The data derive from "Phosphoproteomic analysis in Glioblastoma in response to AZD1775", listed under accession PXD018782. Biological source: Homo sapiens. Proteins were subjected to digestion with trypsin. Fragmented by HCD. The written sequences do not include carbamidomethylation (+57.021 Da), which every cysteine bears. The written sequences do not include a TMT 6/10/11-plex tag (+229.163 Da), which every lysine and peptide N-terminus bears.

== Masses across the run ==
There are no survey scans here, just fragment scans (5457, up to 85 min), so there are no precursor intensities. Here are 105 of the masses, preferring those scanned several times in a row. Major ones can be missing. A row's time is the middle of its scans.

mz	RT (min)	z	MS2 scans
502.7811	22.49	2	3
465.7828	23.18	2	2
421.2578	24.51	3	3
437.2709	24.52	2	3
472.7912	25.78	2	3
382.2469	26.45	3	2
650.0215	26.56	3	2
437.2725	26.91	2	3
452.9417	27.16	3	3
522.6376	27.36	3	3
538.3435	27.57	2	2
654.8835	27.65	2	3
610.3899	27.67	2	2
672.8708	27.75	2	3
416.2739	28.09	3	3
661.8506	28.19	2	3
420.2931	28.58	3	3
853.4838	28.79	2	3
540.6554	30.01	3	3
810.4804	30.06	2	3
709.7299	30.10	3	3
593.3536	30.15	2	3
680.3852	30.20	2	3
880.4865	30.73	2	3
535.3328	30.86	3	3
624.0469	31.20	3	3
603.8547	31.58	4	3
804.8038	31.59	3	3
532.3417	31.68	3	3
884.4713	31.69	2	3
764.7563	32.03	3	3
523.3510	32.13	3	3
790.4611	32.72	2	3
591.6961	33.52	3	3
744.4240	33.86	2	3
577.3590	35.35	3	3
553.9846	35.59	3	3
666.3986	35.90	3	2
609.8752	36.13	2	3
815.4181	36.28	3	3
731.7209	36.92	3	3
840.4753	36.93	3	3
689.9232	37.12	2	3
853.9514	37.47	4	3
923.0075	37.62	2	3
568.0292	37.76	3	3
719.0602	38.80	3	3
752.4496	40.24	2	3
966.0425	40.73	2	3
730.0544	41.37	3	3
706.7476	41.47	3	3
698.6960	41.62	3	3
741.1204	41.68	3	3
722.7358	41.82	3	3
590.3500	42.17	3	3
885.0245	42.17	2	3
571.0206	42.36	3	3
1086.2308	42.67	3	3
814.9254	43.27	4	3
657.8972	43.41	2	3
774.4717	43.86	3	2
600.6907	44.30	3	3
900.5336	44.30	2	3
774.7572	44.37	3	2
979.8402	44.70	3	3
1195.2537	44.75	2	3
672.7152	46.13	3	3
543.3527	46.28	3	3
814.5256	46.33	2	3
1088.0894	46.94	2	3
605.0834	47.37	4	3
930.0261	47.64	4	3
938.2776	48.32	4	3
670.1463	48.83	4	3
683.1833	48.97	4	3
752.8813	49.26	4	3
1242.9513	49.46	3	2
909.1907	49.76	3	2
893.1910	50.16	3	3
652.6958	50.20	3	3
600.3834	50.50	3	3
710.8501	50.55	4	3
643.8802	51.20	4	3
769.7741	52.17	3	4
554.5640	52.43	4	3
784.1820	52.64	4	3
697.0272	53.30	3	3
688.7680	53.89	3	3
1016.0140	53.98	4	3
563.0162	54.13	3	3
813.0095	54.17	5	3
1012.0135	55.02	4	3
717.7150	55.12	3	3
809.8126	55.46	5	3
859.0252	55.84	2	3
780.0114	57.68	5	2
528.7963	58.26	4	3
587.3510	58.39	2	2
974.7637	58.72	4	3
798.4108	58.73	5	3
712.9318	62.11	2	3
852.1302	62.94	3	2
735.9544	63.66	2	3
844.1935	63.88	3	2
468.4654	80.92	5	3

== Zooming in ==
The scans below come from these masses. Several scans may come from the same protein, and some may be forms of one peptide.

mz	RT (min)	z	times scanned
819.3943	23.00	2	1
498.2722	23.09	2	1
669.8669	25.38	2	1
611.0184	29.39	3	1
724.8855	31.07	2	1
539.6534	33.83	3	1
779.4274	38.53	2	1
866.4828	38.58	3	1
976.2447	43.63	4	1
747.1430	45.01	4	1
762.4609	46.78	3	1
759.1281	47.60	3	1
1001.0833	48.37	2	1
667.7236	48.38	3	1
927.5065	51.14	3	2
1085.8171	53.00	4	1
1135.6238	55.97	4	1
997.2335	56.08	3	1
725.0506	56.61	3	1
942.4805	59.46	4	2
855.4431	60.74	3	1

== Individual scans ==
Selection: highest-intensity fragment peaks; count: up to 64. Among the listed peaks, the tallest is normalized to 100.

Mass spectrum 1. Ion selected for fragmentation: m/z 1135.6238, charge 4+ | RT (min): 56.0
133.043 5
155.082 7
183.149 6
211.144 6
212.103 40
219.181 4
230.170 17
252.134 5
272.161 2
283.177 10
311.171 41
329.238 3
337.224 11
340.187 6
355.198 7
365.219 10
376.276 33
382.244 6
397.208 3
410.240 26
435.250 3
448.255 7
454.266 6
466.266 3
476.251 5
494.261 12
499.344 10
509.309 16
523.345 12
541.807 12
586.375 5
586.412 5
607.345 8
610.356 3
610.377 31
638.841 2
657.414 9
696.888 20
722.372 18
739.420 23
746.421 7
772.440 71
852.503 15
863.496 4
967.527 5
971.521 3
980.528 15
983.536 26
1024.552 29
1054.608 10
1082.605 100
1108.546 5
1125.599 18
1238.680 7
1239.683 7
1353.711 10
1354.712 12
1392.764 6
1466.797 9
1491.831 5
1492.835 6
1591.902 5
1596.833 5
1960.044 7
Fragment assignments:
- imm C(cam), 133.04
- int. PG, 155.08
- int. PL-CO, 183.15
- int. PL, 211.14
- int. PN, 212.10
- whole tag, 230.17
- int. PGP, 252.13
- int. TGL, 272.16
- int. PNV, 311.17
- b1, 329.24
- int. PLE, 340.19
- int. PGPL, 365.22
- y1, 376.28
- int. GPLE, 397.21
- int. VPNV, 410.24
- int. PGPLE, 494.26
- b3, 499.34
- int. PNVVV, 509.31
- y2, 523.35
- b4, 586.38
- int. PGPLEL, 607.35
- int. PNVVVT, 610.36
- y3, 610.38
- b5, 657.41
- y4, 739.42
- b6, 772.44
- y5, 852.50
- y6, 967.53
- y16-H2O(2+), 971.52
- y16(2+), 980.53
- b8, 983.54
- y7, 1024.55
- a9, 1054.61
- b9, 1082.61
- y8, 1125.60
- y9, 1238.68
- y9 isotope, 1239.68
- y10, 1353.71
- y10 isotope, 1354.71
- b12, 1392.76
- y11, 1466.80
- b13, 1491.83
- b13 isotope, 1492.84
- y16, 1960.04
ID: VAVSADPNVPNVVVTGLTLVCSSAPGPLELDLTGDLESFK (strong)

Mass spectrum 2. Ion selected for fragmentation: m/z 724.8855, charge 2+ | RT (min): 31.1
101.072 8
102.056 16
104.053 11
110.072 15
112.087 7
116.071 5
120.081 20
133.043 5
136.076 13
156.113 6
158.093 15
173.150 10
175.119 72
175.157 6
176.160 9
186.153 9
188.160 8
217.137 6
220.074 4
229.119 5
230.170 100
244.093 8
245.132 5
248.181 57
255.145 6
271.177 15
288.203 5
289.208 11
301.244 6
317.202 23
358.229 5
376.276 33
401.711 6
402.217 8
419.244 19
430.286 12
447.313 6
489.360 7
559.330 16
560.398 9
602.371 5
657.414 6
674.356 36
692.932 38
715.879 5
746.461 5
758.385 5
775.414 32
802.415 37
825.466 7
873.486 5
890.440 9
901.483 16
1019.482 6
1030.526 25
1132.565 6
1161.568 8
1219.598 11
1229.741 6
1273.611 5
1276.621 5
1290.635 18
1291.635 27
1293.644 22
Fragment assignments:
- imm Q, 101.07
- imm E, 102.06
- imm M, 104.05
- imm R-NH3, 112.09
- y1-NH3, 158.09
- y1, 175.12
- int. ML-CO, 217.14
- int. VE, 229.12
- whole tag, 230.17
- int. DQ, 244.09
- int. ML, 245.13
- y2-NH3, 271.18
- y2, 288.20
- a1, 289.21
- b1, 317.20
- y3-NH3, 402.22
- y3, 419.24
- b2, 430.29
- b3, 559.33
- b4, 674.36
- prec-H2O(2+), 715.88
- y6-NH3, 758.39
- y6, 775.41
- b5, 802.42
- a6, 873.49
- y7, 890.44
- b6, 901.48
- y8, 1019.48
- b7, 1030.53
- y9, 1132.57
- b8, 1161.57
ID: SLEDQVEMLR (very strong)

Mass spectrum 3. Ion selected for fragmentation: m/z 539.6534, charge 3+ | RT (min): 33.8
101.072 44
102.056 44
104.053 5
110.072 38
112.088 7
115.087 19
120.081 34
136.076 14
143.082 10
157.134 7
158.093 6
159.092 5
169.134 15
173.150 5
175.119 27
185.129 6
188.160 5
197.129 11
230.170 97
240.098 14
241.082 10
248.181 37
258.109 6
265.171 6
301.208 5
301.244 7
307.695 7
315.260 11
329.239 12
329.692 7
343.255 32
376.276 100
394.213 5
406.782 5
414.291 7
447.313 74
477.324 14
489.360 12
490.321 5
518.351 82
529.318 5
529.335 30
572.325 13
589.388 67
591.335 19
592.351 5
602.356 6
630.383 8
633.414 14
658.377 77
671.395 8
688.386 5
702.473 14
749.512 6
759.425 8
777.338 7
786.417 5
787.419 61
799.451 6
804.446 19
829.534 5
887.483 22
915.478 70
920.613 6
Fragment assignments:
- imm Q, 101.07
- imm E, 102.06
- int. AA-CO, 115.09
- int. AA, 143.08
- int. LA-CO, 157.13
- imm W, 159.09
- int. LA, 185.13
- whole tag, 230.17
- int. EQ-H2O, 240.10
- int. EQ, 258.11
- a1, 315.26
- b1, 343.26
- y1, 376.28
- y2, 447.31
- y3, 518.35
- b2, 529.34
- y4, 589.39
- a3, 630.38
- b3, 658.38
- y5, 702.47
- a4, 759.43
- b4, 787.42
- a5, 887.48
- b5, 915.48
ID: LWEEQLAAAK (very strong)

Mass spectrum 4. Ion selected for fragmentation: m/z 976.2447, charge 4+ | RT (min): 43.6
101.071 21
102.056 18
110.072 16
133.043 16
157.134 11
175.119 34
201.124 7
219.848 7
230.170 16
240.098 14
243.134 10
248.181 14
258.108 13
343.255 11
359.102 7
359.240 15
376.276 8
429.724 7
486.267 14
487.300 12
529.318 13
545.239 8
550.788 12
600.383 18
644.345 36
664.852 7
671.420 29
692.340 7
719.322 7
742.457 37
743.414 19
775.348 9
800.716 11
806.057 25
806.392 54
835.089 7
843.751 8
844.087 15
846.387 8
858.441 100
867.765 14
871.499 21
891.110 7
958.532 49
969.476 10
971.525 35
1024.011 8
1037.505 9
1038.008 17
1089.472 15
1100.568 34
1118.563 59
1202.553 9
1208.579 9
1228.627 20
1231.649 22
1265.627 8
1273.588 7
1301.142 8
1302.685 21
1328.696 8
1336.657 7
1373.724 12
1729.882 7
Fragment assignments:
- imm Q, 101.07
- imm E, 102.06
- imm H, 110.07
- imm C(cam), 133.04
- y1, 175.12
- whole tag, 230.17
- int. EQ-H2O, 240.10
- int. LE, 243.13
- int. EQ, 258.11
- b1, 343.26
- y3, 359.24
- y4, 487.30
- b3, 529.32
- y5, 600.38
- b4, 644.35
- y6, 671.42
- y7, 742.46
- b5, 743.41
- b21(3+), 806.06
- b21(3+) isotope, 806.39
- b22(3+), 843.75
- b22(3+) isotope, 844.09
- b6, 858.44
- y8, 871.50
- b24(3+), 891.11
- y9, 958.53
- b7, 971.53
- b17(2+), 1037.51
- b17(2+) isotope, 1038.01
- b8, 1100.57
- y10, 1118.56
- b21(2+), 1208.58
- b9, 1228.63
- y11, 1231.65
- y12, 1302.69
- y13, 1373.72
- y17, 1729.88
ID: LADDVDLEQVANETHGHVGADLAALCSEAALQAIR (very strong)

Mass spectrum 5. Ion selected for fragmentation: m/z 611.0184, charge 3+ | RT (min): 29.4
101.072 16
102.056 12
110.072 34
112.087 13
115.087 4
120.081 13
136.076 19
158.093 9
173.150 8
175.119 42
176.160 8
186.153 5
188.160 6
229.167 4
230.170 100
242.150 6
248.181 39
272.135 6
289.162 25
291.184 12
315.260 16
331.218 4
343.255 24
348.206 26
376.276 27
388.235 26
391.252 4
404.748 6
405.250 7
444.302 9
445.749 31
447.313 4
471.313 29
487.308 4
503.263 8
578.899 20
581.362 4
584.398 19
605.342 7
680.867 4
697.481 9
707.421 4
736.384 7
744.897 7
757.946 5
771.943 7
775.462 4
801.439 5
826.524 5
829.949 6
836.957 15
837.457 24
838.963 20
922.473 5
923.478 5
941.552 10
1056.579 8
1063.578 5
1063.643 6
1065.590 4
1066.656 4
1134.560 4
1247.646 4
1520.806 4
Fragment assignments:
- imm Q, 101.07
- imm E, 102.06
- imm R-NH3, 112.09
- y1-NH3, 158.09
- y1, 175.12
- whole tag, 230.17
- y2-NH3, 272.14
- y2, 289.16
- a1, 315.26
- b1, 343.26
- y4(2+), 388.24
- y5(2+), 445.75
- b2, 471.31
- y6(2+), 503.26
- b3, 584.40
- prec-NH3(3+), 605.34
- y9(2+), 680.87
- b4, 697.48
- b8(2+), 707.42
- y10-NH3(2+), 736.38
- y10(2+), 744.90
- b9(2+), 771.94
- y4, 775.46
- b5, 826.52
- b6, 941.55
- b7, 1056.58
- y7, 1134.56
- y8, 1247.65
ID: LQLLEDDKENR (very strong)

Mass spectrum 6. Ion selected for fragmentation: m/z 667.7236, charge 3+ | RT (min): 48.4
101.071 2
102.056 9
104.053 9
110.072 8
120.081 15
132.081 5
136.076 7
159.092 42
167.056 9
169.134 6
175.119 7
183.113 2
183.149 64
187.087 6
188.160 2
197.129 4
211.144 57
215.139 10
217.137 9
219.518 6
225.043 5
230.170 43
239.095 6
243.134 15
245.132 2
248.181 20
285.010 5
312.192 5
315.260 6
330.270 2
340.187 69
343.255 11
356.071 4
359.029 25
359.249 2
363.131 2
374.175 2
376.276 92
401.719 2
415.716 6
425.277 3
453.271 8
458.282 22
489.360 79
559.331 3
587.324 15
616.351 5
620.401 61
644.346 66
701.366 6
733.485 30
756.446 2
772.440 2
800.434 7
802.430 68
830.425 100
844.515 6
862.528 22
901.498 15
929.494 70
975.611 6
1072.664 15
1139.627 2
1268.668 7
Fragment assignments:
- imm E, 102.06
- imm M, 104.05
- imm W, 159.09
- int. VP-CO, 169.13
- int. PL-CO, 183.15
- int. VP, 197.13
- int. PL, 211.14
- int. LE-CO, 215.14
- int. IM-CO, 217.14
- whole tag, 230.17
- int. LE, 243.13
- int. IM, 245.13
- a1, 315.26
- int. PLE, 340.19
- b1, 343.26
- y1-NH3, 359.25
- int. EIM, 374.18
- y1, 376.28
- int. PLEI, 453.27
- b2, 458.28
- y2, 489.36
- a3, 559.33
- b3, 587.32
- a4, 616.35
- y3, 620.40
- b4, 644.35
- y4, 733.49
- y11(2+), 772.44
- a5, 802.43
- b5, 830.43
- y5-H2O, 844.52
- y5, 862.53
- a6, 901.50
- b6, 929.49
- y6, 975.61
- y7, 1072.66
- b8, 1139.63
- b9, 1268.67
ID: LDEGWVPLEIMIK (very strong)

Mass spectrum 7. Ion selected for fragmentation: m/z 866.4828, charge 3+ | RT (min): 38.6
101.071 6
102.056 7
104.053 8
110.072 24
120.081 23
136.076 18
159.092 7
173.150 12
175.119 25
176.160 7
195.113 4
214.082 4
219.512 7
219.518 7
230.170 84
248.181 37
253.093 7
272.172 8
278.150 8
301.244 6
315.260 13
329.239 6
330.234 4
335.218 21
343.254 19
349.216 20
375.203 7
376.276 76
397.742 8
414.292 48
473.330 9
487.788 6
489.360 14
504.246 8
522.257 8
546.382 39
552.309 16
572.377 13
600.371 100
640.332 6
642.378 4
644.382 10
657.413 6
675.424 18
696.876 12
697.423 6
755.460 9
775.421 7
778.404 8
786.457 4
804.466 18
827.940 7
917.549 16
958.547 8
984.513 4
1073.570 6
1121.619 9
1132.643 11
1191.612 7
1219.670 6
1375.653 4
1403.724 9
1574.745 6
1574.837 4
Fragment assignments:
- imm E, 102.06
- imm W, 159.09
- int. PP, 195.11
- whole tag, 230.17
- a1, 315.26
- b1, 343.25
- y1, 376.28
- b2, 414.29
- y2, 489.36
- int. PPPTE, 522.26
- y3, 546.38
- a3, 572.38
- b3, 600.37
- y4-H2O, 657.41
- y4, 675.42
- b4, 697.42
- y5-H2O, 786.46
- y5, 804.47
- y6, 917.55
- b8, 1121.62
- y9, 1132.64
- y10, 1219.67
ID: IAWPPPTELGSSGSALEEGIK (very strong)

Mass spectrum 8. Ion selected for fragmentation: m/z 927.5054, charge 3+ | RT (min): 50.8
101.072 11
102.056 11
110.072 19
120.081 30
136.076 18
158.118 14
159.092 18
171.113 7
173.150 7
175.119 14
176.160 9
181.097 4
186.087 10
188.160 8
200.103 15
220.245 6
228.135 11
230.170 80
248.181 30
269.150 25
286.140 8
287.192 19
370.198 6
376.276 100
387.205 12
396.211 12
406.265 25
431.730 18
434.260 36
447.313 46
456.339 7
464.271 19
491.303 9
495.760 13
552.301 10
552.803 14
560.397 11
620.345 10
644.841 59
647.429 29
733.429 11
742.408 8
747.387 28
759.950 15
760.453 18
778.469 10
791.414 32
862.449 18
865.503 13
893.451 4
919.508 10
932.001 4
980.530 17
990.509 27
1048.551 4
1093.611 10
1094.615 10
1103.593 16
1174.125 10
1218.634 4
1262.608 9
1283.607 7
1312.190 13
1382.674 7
Fragment assignments:
- imm E, 102.06
- imm F, 120.08
- imm W, 159.09
- whole tag, 230.17
- b1, 287.19
- y1, 376.28
- a2, 406.27
- b2, 434.26
- y2, 491.30
- y3, 620.35
- y4, 733.43
- b5, 747.39
- y8(2+), 759.95
- y8(2+) isotope, 760.45
- y5, 919.51
- y6, 1048.55
- y16(2+), 1174.13
- b10, 1262.61
ID: GFPTDATLDDIKEWLEDK (very strong)
Likely also present: YAPTEAQLNAVDALIDSMSLAK (3+), giving y2 447.31, b2 464.27, y3 560.40, y4 647.43, y5 778.47, b5 791.41, b6 862.45, y6 865.50, y7 980.53, b7 990.51, y8 1093.61, b8 1103.59

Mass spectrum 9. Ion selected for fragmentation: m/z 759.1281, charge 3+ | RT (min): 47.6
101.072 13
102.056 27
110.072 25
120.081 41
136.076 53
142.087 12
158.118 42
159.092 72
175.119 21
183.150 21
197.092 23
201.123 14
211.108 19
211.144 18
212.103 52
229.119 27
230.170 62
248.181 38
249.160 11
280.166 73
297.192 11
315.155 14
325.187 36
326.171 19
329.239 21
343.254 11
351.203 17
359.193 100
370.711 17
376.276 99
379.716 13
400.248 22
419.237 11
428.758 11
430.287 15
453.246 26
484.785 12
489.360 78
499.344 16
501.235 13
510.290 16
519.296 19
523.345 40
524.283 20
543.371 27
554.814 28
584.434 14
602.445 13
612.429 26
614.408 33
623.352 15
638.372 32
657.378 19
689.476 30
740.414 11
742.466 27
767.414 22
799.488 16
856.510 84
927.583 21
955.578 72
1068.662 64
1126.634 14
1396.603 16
Fragment assignments:
- imm Q, 101.07
- imm E, 102.06
- imm Y, 136.08
- whole tag, 230.17
- b1, 329.24
- y1, 376.28
- y2, 489.36
- y3-H2O, 584.43
- y3, 602.45
- b4, 657.38
- y4, 689.48
- b5-H2O, 740.41
- b9, 1126.63
ID: VAEQTPLSALYLASLIK (strong)

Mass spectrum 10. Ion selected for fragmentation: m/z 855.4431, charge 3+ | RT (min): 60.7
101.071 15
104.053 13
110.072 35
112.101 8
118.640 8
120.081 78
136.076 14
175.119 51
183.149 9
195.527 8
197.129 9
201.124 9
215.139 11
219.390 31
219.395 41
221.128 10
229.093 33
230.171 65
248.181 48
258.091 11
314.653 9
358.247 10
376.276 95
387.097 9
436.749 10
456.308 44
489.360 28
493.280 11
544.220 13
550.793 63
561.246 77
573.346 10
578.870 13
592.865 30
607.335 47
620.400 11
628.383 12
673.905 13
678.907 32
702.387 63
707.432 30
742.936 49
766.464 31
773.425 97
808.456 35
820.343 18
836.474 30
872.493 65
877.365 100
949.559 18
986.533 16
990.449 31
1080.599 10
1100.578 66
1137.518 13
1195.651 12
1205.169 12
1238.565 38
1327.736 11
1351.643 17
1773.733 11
Fragment assignments:
- imm Q, 101.07
- imm M, 104.05
- imm F, 120.08
- y1, 175.12
- int. IT-H2O, 197.13
- int. IT, 215.14
- int. NN, 229.09
- whole tag, 230.17
- int. PC, 258.09
- y4-NH3, 544.22
- y4, 561.25
- b3, 573.35
- b4, 702.39
- b5, 773.43
- y6, 820.34
- b6, 872.49
- y7, 877.37
- b7, 986.53
- y8, 990.45
- b8, 1100.58
- y9, 1137.52
- b9-H2O, 1195.65
- y10, 1238.57
- y11, 1351.64
ID: TLEEAVNNIITFLGMQPCER (very strong)

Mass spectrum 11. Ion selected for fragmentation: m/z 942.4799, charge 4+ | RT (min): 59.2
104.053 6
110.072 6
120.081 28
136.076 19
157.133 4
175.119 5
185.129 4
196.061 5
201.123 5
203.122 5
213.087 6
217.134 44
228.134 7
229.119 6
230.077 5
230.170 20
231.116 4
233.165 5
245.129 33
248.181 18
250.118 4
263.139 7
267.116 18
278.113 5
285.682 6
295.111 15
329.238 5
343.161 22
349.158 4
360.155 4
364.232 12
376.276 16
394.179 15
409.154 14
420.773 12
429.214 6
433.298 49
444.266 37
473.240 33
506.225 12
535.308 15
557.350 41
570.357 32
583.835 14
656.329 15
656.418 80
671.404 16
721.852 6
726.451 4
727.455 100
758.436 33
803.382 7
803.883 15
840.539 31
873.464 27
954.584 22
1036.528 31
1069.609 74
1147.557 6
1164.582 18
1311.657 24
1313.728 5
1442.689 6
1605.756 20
Fragment assignments:
- imm M, 104.05
- imm H, 110.07
- imm F, 120.08
- imm Y, 136.08
- int. AI-CO, 157.13
- int. AI, 185.13
- int. DI-CO, 201.12
- int. MV-CO, 203.12
- int. DP, 213.09
- int. PF-CO, 217.13
- int. IN, 228.13
- int. DI, 229.12
- int. ND, 230.08
- whole tag, 230.17
- int. MV, 231.12
- int. PF, 245.13
- int. NY-CO, 250.12
- int. VY, 263.14
- int. YM-CO, 267.12
- int. NY, 278.11
- y3(2+), 285.68
- int. YM, 295.11
- b1, 329.24
- int. IND, 343.16
- int. DPF, 360.16
- y1, 376.28
- int. YMV, 394.18
- int. NYM, 409.15
- y2, 433.30
- b2, 444.27
- int. DPFI, 473.24
- int. DLNY, 506.23
- b3, 557.35
- y3, 570.36
- y9(2+), 656.33
- b4, 656.42
- y4, 671.40
- y10(2+), 721.85
- b5, 727.46
- y5, 758.44
- y11(2+), 803.38
- b6, 840.54
- y6, 873.46
- b7, 954.58
- y7, 1036.53
- b8, 1069.61
- y8-NH3, 1147.56
- y8, 1164.58
- y9, 1311.66
- b10, 1313.73
- y10, 1442.69
- y11, 1605.76
ID: VDIVAINDPFIDLNYMVYMFQYDSTHGK (very strong)

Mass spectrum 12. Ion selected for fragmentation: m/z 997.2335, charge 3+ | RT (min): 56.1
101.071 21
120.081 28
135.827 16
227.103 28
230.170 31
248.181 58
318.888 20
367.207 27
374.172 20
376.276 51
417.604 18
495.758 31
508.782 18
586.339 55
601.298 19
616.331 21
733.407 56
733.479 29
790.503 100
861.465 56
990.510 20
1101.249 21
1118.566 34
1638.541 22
Fragment assignments:
- imm Q, 101.07
- imm F, 120.08
- int. PE, 227.10
- whole tag, 230.17
- int. PEF, 374.17
- y1, 376.28
- b3, 586.34
- int. PEFLN, 601.30
- b4, 733.41
- y4, 733.48
- y5, 790.50
- b5, 861.47
- b6, 990.51
- b7, 1118.57
ID: QDIFQEQLAAIPEFLNIGPLFK (strong)

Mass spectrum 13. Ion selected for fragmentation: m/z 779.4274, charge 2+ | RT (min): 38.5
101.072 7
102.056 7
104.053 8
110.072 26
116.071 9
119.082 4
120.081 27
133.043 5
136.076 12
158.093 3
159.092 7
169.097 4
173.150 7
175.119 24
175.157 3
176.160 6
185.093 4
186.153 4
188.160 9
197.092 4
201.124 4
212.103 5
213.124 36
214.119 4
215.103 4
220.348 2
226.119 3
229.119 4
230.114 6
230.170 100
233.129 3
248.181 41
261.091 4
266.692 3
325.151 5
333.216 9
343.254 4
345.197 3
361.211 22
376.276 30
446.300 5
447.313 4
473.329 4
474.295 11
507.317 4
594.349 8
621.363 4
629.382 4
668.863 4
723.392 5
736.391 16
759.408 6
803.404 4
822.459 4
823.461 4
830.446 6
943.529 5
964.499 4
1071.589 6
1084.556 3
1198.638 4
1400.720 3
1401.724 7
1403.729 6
Fragment assignments:
- imm E, 102.06
- imm M, 104.05
- imm F, 120.08
- whole tag, 230.17
- a1, 333.22
- b1, 361.21
- y1, 376.28
- a2, 446.30
- b2, 474.30
- y2, 507.32
- y3, 594.35
- b3, 621.36
- y4, 723.39
- b4, 736.39
- y5, 822.46
- b6, 964.50
- y7, 1084.56
ID: MIFDVESMK (very strong)

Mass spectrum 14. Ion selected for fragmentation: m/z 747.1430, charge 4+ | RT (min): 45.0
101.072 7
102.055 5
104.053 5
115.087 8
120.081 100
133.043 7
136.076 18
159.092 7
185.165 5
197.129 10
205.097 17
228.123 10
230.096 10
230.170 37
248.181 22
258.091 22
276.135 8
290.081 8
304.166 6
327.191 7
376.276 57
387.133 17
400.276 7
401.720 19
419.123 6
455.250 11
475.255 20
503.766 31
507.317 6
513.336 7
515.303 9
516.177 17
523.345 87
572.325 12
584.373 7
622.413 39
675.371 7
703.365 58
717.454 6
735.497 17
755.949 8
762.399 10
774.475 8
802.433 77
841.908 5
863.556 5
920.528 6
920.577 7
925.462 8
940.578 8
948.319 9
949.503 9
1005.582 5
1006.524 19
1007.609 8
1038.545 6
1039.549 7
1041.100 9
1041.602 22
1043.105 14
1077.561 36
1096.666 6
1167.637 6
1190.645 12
Fragment assignments:
- imm Q, 101.07
- imm E, 102.06
- imm M, 104.05
- imm F, 120.08
- imm C(cam), 133.04
- int. FG, 205.10
- int. PC-CO, 230.10
- whole tag, 230.17
- int. PC, 258.09
- int. FGA, 276.14
- int. CE, 290.08
- int. VFG, 304.17
- y1, 376.28
- int. PCE, 387.13
- b2, 400.28
- int. CEE, 419.12
- b3, 515.30
- int. PCEE, 516.18
- y2, 523.35
- b4, 572.33
- y3, 622.41
- a5, 675.37
- b5, 703.37
- y4, 735.50
- b6, 802.43
- y12(2+), 841.91
- y5, 863.56
- y6, 920.58
- b7, 949.50
- b8, 1006.52
- y7, 1007.61
- b9, 1077.56
- y8, 1167.64
- b10, 1190.65
ID: VADGMVFGALLPCEECSGQLVFK (very strong)

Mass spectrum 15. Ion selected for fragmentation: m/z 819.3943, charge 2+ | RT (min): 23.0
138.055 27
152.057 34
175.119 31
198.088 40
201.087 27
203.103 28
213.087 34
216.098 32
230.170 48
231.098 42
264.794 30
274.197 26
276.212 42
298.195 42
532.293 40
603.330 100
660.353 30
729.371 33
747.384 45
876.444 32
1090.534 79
Fragment assignments:
- int. NT-H2O, 198.09
- y2-H2O, 201.09
- int. ET-CO, 203.10
- int. ET-H2O, 213.09
- int. NT, 216.10
- whole tag, 230.17
- int. ET, 231.10
- b3, 532.29
- b4, 603.33
- b5, 660.35
- b6-H2O, 729.37
- b6, 747.38
- b9, 1090.53
ID: SNTAGSQSQVETEA (strong)

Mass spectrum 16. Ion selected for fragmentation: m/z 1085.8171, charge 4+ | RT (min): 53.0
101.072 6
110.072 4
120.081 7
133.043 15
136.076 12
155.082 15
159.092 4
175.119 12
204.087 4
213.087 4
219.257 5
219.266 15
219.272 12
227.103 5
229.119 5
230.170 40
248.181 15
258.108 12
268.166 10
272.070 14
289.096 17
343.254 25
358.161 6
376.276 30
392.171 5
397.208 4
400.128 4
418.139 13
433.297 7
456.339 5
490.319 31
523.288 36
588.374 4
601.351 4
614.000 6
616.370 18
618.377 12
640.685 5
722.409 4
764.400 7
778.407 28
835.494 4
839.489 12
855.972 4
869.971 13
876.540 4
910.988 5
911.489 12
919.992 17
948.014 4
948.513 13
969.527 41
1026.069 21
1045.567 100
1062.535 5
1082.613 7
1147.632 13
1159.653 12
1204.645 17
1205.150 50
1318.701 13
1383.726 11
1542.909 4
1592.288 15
Fragment assignments:
- imm Q, 101.07
- imm F, 120.08
- imm C(cam), 133.04
- int. PG, 155.08
- int. DI, 229.12
- whole tag, 230.17
- int. QE, 258.11
- int. LPG, 268.17
- int. CQ, 289.10
- b1, 343.25
- int. LED, 358.16
- y1, 376.28
- int. ELPG, 397.21
- int. ECQ-H2O, 400.13
- int. ECQ, 418.14
- y2, 433.30
- b2, 456.34
- y3, 490.32
- y8(2+), 523.29
- a3, 588.37
- y4-NH3, 601.35
- b3, 616.37
- y4, 618.38
- b12(2+), 764.40
- y5, 778.41
- b15-H2O(2+), 910.99
- b15(2+), 919.99
- y7, 948.51
- b16(2+), 969.53
- b17(2+), 1026.07
- y8, 1045.57
- b18(2+), 1082.61
- b20(2+), 1204.65
- b22(2+), 1318.70
ID: ILCPGGEGFRPNPITVILEDIDECQELPGLCQGGK (very strong)

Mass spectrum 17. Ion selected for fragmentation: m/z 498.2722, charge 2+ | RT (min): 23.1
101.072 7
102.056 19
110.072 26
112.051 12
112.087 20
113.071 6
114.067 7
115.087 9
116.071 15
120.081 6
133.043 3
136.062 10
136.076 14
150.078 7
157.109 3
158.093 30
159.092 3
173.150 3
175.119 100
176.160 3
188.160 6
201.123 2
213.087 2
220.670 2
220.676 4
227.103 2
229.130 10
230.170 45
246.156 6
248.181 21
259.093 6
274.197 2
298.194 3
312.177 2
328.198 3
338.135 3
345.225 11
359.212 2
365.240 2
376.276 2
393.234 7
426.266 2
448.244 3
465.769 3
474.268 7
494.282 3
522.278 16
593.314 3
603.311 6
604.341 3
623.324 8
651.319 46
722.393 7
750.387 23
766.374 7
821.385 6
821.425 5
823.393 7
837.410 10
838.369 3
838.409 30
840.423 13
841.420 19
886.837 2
Fragment assignments: -
ID: not identified

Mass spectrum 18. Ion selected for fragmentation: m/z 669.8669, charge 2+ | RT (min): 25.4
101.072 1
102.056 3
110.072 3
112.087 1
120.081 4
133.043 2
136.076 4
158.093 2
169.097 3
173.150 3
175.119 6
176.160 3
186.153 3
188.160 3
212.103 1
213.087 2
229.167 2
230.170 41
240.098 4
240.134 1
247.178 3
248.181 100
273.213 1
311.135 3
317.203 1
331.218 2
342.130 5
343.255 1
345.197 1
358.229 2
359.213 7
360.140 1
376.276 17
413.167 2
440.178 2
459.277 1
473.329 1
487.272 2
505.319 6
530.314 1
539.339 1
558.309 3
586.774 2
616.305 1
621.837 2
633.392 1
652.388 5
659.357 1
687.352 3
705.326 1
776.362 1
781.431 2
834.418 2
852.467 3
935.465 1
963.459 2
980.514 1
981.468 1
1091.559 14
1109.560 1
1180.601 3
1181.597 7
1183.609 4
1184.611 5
Fragment assignments:
- imm E, 102.06
- imm F, 120.08
- whole tag, 230.17
- a1, 273.21
- b2, 358.23
- y1, 376.28
- a3, 459.28
- b3, 487.27
- y2, 505.32
- y3, 652.39
- a5, 659.36
- b5, 687.35
- b6, 834.42
- y5, 852.47
- a7, 935.47
- b7, 963.46
ID: AGEEAFEK (strong)

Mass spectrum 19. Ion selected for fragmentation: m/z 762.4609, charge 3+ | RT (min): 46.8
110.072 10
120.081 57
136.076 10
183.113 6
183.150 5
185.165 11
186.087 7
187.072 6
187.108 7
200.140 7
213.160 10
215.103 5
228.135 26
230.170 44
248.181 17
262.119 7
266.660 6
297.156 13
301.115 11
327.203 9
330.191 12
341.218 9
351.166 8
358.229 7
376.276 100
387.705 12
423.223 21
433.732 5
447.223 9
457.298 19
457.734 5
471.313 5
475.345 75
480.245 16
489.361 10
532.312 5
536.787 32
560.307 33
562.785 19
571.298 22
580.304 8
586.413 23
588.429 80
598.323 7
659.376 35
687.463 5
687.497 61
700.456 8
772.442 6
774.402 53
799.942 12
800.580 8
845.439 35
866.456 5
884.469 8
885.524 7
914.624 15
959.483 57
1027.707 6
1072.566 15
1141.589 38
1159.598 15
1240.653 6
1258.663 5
Fragment assignments:
- int. IV-CO, 185.17
- int. AN, 186.09
- int. DA, 187.07
- int. SV, 187.11
- int. NL-CO, 200.14
- int. IV, 213.16
- int. VD, 215.10
- int. NL, 228.14
- whole tag, 230.17
- int. DAN, 301.12
- int. VLN, 327.20
- int. LNL, 341.22
- y1, 376.28
- b2, 447.22
- y2, 475.35
- a3, 532.31
- b3, 560.31
- y3, 588.43
- b4, 659.38
- y4, 687.50
- b5, 774.40
- y5, 800.58
- b6, 845.44
- y6, 914.62
- b7, 959.48
- y7, 1027.71
- b8, 1072.57
- b9-H2O, 1141.59
- b9, 1159.60
- b10-H2O, 1240.65
- b10, 1258.66
ID: GCIVDANLSVLNLVIVK (very strong)

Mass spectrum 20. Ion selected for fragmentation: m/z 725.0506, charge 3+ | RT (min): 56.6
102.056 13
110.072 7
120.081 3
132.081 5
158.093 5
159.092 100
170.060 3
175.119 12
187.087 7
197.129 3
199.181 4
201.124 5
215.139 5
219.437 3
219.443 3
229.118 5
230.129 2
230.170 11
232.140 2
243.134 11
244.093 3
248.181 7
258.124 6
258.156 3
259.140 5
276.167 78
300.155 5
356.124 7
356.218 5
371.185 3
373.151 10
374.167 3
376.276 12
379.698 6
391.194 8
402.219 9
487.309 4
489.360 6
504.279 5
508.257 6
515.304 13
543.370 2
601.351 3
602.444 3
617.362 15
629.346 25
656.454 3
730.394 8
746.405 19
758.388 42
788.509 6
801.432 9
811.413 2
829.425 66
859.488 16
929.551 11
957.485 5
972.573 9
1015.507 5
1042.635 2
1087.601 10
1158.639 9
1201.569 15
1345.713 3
Fragment assignments:
- imm E, 102.06
- y1-NH3, 158.09
- imm W, 159.09
- y1, 175.12
- int. DL-CO, 201.12
- int. LE-CO, 215.14
- int. DL, 229.12
- int. AW-CO, 230.13
- whole tag, 230.17
- int. LE, 243.13
- int. NE, 244.09
- int. AW, 258.12
- y2-H2O, 258.16
- y2-NH3, 259.14
- y2, 276.17
- int. ADL, 300.16
- int. LLE, 356.22
- int. WAD, 373.15
- y3-NH3, 374.17
- y3, 391.19
- b2, 402.22
- a3, 487.31
- y4, 504.28
- b3, 515.30
- a4, 601.35
- y5, 617.36
- b4, 629.35
- a5, 730.39
- y6, 746.41
- b5, 758.39
- a6, 801.43
- b6-H2O, 811.41
- b6, 829.43
- y7, 859.49
- y8, 972.57
- b7, 1015.51
- y9, 1087.60
- y10, 1158.64
- b9, 1201.57
ID: DGLNEAWADLLELIDTR (very strong)
Likely also present: ILSISADIETIGEILK (3+), giving y1 376.28, y2 489.36, b3 543.37, y3 602.44, b4 656.45, y5 788.51, b7 929.55, b8 1042.64

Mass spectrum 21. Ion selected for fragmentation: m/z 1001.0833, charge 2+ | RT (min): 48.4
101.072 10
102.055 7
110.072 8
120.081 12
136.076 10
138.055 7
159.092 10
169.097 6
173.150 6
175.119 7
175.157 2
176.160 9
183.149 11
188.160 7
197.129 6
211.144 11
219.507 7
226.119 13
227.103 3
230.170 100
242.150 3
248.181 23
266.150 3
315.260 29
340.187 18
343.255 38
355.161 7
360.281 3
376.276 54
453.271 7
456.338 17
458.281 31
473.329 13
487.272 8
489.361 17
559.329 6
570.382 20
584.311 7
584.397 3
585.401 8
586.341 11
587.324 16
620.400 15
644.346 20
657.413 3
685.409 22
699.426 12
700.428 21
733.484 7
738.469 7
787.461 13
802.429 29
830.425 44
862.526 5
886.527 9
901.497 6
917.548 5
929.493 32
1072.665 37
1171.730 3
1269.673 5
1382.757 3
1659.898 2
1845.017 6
Same neutral mass as scan 6, at another charge and at about the same time. The peaks in common include that scan's b5, b6, y1, y2, y3, y4, y5 and y7.
Fragment assignments:
- imm E, 102.06
- imm W, 159.09
- int. PL-CO, 183.15
- int. VP, 197.13
- int. PL, 211.14
- whole tag, 230.17
- a1, 315.26
- int. PLE, 340.19
- b1, 343.26
- y1, 376.28
- int. PLEI, 453.27
- b2, 458.28
- y2, 489.36
- a3, 559.33
- int. PLEIM, 584.31
- b3, 587.32
- y3, 620.40
- b4, 644.35
- y4, 733.48
- a5, 802.43
- b5, 830.43
- y5, 862.53
- a6, 901.50
- b6, 929.49
- y7, 1072.67
- y8, 1171.73
ID: LDEGWVPLEIMIK (very strong)

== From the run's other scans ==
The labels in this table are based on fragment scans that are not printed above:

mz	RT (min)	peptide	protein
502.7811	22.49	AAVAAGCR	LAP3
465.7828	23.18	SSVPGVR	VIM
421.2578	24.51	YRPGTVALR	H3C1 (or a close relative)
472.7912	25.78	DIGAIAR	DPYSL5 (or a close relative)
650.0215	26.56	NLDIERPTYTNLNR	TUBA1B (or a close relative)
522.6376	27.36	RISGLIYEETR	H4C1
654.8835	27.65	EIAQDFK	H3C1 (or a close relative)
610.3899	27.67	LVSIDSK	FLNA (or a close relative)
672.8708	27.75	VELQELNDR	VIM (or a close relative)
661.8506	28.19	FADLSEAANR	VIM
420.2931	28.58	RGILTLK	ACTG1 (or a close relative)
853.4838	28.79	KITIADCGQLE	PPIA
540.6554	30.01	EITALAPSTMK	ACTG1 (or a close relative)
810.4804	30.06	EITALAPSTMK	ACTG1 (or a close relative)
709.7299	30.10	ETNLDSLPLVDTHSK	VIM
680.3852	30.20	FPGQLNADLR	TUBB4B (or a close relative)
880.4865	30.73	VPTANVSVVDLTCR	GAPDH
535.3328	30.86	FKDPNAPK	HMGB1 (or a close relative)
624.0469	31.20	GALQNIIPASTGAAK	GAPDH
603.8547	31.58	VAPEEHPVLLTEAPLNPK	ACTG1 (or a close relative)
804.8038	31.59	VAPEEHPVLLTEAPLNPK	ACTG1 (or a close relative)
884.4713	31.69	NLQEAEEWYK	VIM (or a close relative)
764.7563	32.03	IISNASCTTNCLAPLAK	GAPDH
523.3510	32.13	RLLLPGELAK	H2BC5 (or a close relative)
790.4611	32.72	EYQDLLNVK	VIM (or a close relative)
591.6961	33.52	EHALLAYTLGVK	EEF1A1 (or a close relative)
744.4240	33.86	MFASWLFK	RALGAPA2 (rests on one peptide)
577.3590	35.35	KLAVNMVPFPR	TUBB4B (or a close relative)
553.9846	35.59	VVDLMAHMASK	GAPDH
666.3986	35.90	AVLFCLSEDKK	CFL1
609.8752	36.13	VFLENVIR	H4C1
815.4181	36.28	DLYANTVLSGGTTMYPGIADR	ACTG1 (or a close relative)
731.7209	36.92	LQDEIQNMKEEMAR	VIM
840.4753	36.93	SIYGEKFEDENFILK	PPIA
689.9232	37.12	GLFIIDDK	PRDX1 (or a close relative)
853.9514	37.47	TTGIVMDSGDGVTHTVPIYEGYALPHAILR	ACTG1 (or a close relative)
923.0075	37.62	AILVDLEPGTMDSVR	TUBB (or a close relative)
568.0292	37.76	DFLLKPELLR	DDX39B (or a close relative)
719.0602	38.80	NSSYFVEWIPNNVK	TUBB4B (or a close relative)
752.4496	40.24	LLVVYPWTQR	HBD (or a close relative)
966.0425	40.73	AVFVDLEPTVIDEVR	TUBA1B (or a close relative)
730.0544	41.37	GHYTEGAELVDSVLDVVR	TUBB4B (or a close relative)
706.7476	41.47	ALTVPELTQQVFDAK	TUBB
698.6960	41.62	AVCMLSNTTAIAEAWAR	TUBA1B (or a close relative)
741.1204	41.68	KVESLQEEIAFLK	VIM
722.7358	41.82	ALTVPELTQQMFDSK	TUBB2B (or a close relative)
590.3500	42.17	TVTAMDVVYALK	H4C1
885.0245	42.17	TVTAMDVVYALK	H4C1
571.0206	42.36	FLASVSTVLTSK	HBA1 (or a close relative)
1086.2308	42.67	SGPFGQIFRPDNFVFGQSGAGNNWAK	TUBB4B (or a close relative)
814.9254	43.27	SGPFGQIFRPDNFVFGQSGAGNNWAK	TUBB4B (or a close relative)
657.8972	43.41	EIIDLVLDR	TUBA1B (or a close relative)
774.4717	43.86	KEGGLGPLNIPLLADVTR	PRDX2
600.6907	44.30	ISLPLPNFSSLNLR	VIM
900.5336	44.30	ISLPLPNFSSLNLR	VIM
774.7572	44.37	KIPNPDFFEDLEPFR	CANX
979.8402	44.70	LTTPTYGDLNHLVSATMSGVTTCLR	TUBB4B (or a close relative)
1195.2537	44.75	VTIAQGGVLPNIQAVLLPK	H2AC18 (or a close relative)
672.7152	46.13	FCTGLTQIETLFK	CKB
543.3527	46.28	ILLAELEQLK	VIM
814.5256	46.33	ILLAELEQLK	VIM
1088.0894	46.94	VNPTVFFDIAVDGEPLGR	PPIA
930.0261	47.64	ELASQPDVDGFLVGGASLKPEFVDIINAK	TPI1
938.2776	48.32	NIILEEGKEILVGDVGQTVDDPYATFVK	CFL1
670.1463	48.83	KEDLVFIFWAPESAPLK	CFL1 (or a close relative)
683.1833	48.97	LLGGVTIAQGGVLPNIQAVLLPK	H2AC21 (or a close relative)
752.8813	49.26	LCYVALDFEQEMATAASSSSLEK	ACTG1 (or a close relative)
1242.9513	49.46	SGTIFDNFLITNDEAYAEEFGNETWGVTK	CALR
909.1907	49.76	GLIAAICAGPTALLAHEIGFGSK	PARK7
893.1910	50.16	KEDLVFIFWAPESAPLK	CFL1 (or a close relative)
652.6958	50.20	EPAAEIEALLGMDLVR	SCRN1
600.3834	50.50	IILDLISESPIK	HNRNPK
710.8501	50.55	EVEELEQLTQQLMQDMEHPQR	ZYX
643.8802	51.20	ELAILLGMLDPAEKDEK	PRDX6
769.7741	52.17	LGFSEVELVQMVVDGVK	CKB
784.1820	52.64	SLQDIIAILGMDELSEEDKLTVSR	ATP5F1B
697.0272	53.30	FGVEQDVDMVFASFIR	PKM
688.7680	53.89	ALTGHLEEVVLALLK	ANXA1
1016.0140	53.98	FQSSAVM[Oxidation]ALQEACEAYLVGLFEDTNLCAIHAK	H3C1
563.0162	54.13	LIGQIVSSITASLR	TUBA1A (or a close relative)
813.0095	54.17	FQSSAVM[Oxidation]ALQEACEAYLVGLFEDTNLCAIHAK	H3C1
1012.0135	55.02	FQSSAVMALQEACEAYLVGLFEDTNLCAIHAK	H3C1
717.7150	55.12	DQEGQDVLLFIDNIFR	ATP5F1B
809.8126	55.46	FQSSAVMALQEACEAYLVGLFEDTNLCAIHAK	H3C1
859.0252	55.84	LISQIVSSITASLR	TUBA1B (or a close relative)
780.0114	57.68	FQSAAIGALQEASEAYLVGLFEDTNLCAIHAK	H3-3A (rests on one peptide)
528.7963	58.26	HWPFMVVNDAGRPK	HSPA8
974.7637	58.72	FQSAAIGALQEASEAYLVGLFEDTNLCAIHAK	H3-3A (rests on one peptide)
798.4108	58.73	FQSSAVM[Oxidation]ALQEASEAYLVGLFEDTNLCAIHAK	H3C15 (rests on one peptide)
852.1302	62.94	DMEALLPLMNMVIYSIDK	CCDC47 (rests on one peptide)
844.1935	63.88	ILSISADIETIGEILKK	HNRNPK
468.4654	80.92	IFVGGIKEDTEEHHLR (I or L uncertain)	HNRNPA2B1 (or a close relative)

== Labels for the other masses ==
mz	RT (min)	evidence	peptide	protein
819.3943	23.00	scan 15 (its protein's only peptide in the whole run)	SNTAGSQSQVETEA	FKBP4 (rests on one peptide)
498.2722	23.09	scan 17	not assigned	-
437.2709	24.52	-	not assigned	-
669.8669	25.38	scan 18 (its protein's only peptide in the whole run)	AGEEAFEK	NME9 (rests on one peptide)
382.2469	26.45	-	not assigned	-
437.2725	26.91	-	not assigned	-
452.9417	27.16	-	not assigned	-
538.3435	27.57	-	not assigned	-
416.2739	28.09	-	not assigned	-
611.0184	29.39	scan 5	LQLLEDDKENR	PARP1
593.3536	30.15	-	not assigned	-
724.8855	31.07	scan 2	SLEDQVEMLR	PRKCSH
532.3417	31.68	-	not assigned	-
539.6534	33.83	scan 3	LWEEQLAAAK	PRKCSH
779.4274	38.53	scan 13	MIFDVESMK	PARP1
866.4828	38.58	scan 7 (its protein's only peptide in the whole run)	IAWPPPTELGSSGSALEEGIK	LIMA1 (rests on one peptide)
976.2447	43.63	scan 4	LADDVDLEQVANETHGHVGADLAALCSEAALQAIR	VCP
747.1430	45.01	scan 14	VADGMVFGALLPCEECSGQLVFK	PARP1
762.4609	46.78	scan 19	GCIVDANLSVLNLVIVK	RPS6
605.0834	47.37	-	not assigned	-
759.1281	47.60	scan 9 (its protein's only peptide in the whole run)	VAEQTPLSALYLASLIK	ALDH1B1 (rests on one peptide)
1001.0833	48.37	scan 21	LDEGWVPLEIMIK	SSB
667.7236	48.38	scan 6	LDEGWVPLEIMIK	SSB
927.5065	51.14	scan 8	GFPTDATLDDIKEWLEDK	SSB
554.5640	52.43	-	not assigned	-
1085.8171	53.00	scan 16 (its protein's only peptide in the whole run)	ILCPGGEGFRPNPITVILEDIDECQELPGLCQGGK	FBN1 (rests on one peptide)
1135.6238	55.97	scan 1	VAVSADPNVPNVVVTGLTLVCSSAPGPLELDLTGDLESFK	ARHGDIA
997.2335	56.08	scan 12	QDIFQEQLAAIPEFLNIGPLFK	COPG2
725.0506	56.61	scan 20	DGLNEAWADLLELIDTR	SPTBN1
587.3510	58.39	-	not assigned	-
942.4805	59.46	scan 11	VDIVAINDPFIDLNYMVYMFQYDSTHGK	GAPDH
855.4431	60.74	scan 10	TLEEAVNNIITFLGMQPCER	COPG2
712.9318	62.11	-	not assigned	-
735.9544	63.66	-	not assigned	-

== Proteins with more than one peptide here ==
- Scans 2 and 3: 2 peptides of Glucosidase 2 subunit beta (PRKCSH, P14314). These scans cover residues 168-177 and 197-206 of its 528 residues.
- Scans 5, 13 and 14: 3 peptides of Poly [ADP-ribose] polymerase 1 (PARP1, P09874). These scans cover residues 283-305, 572-582 and 675-683 of its 1014 residues.
- Scans 6, 8 and 21: 2 peptides of Lupus La protein (SSB, P05455). These scans cover residues 42-54 and 117-134 of its 408 residues.
- Scans 10 and 12: 2 peptides of Coatomer subunit gamma-2 (COPG2, Q9UBF2). These scans cover residues 608-629 and 793-812 of its 871 residues.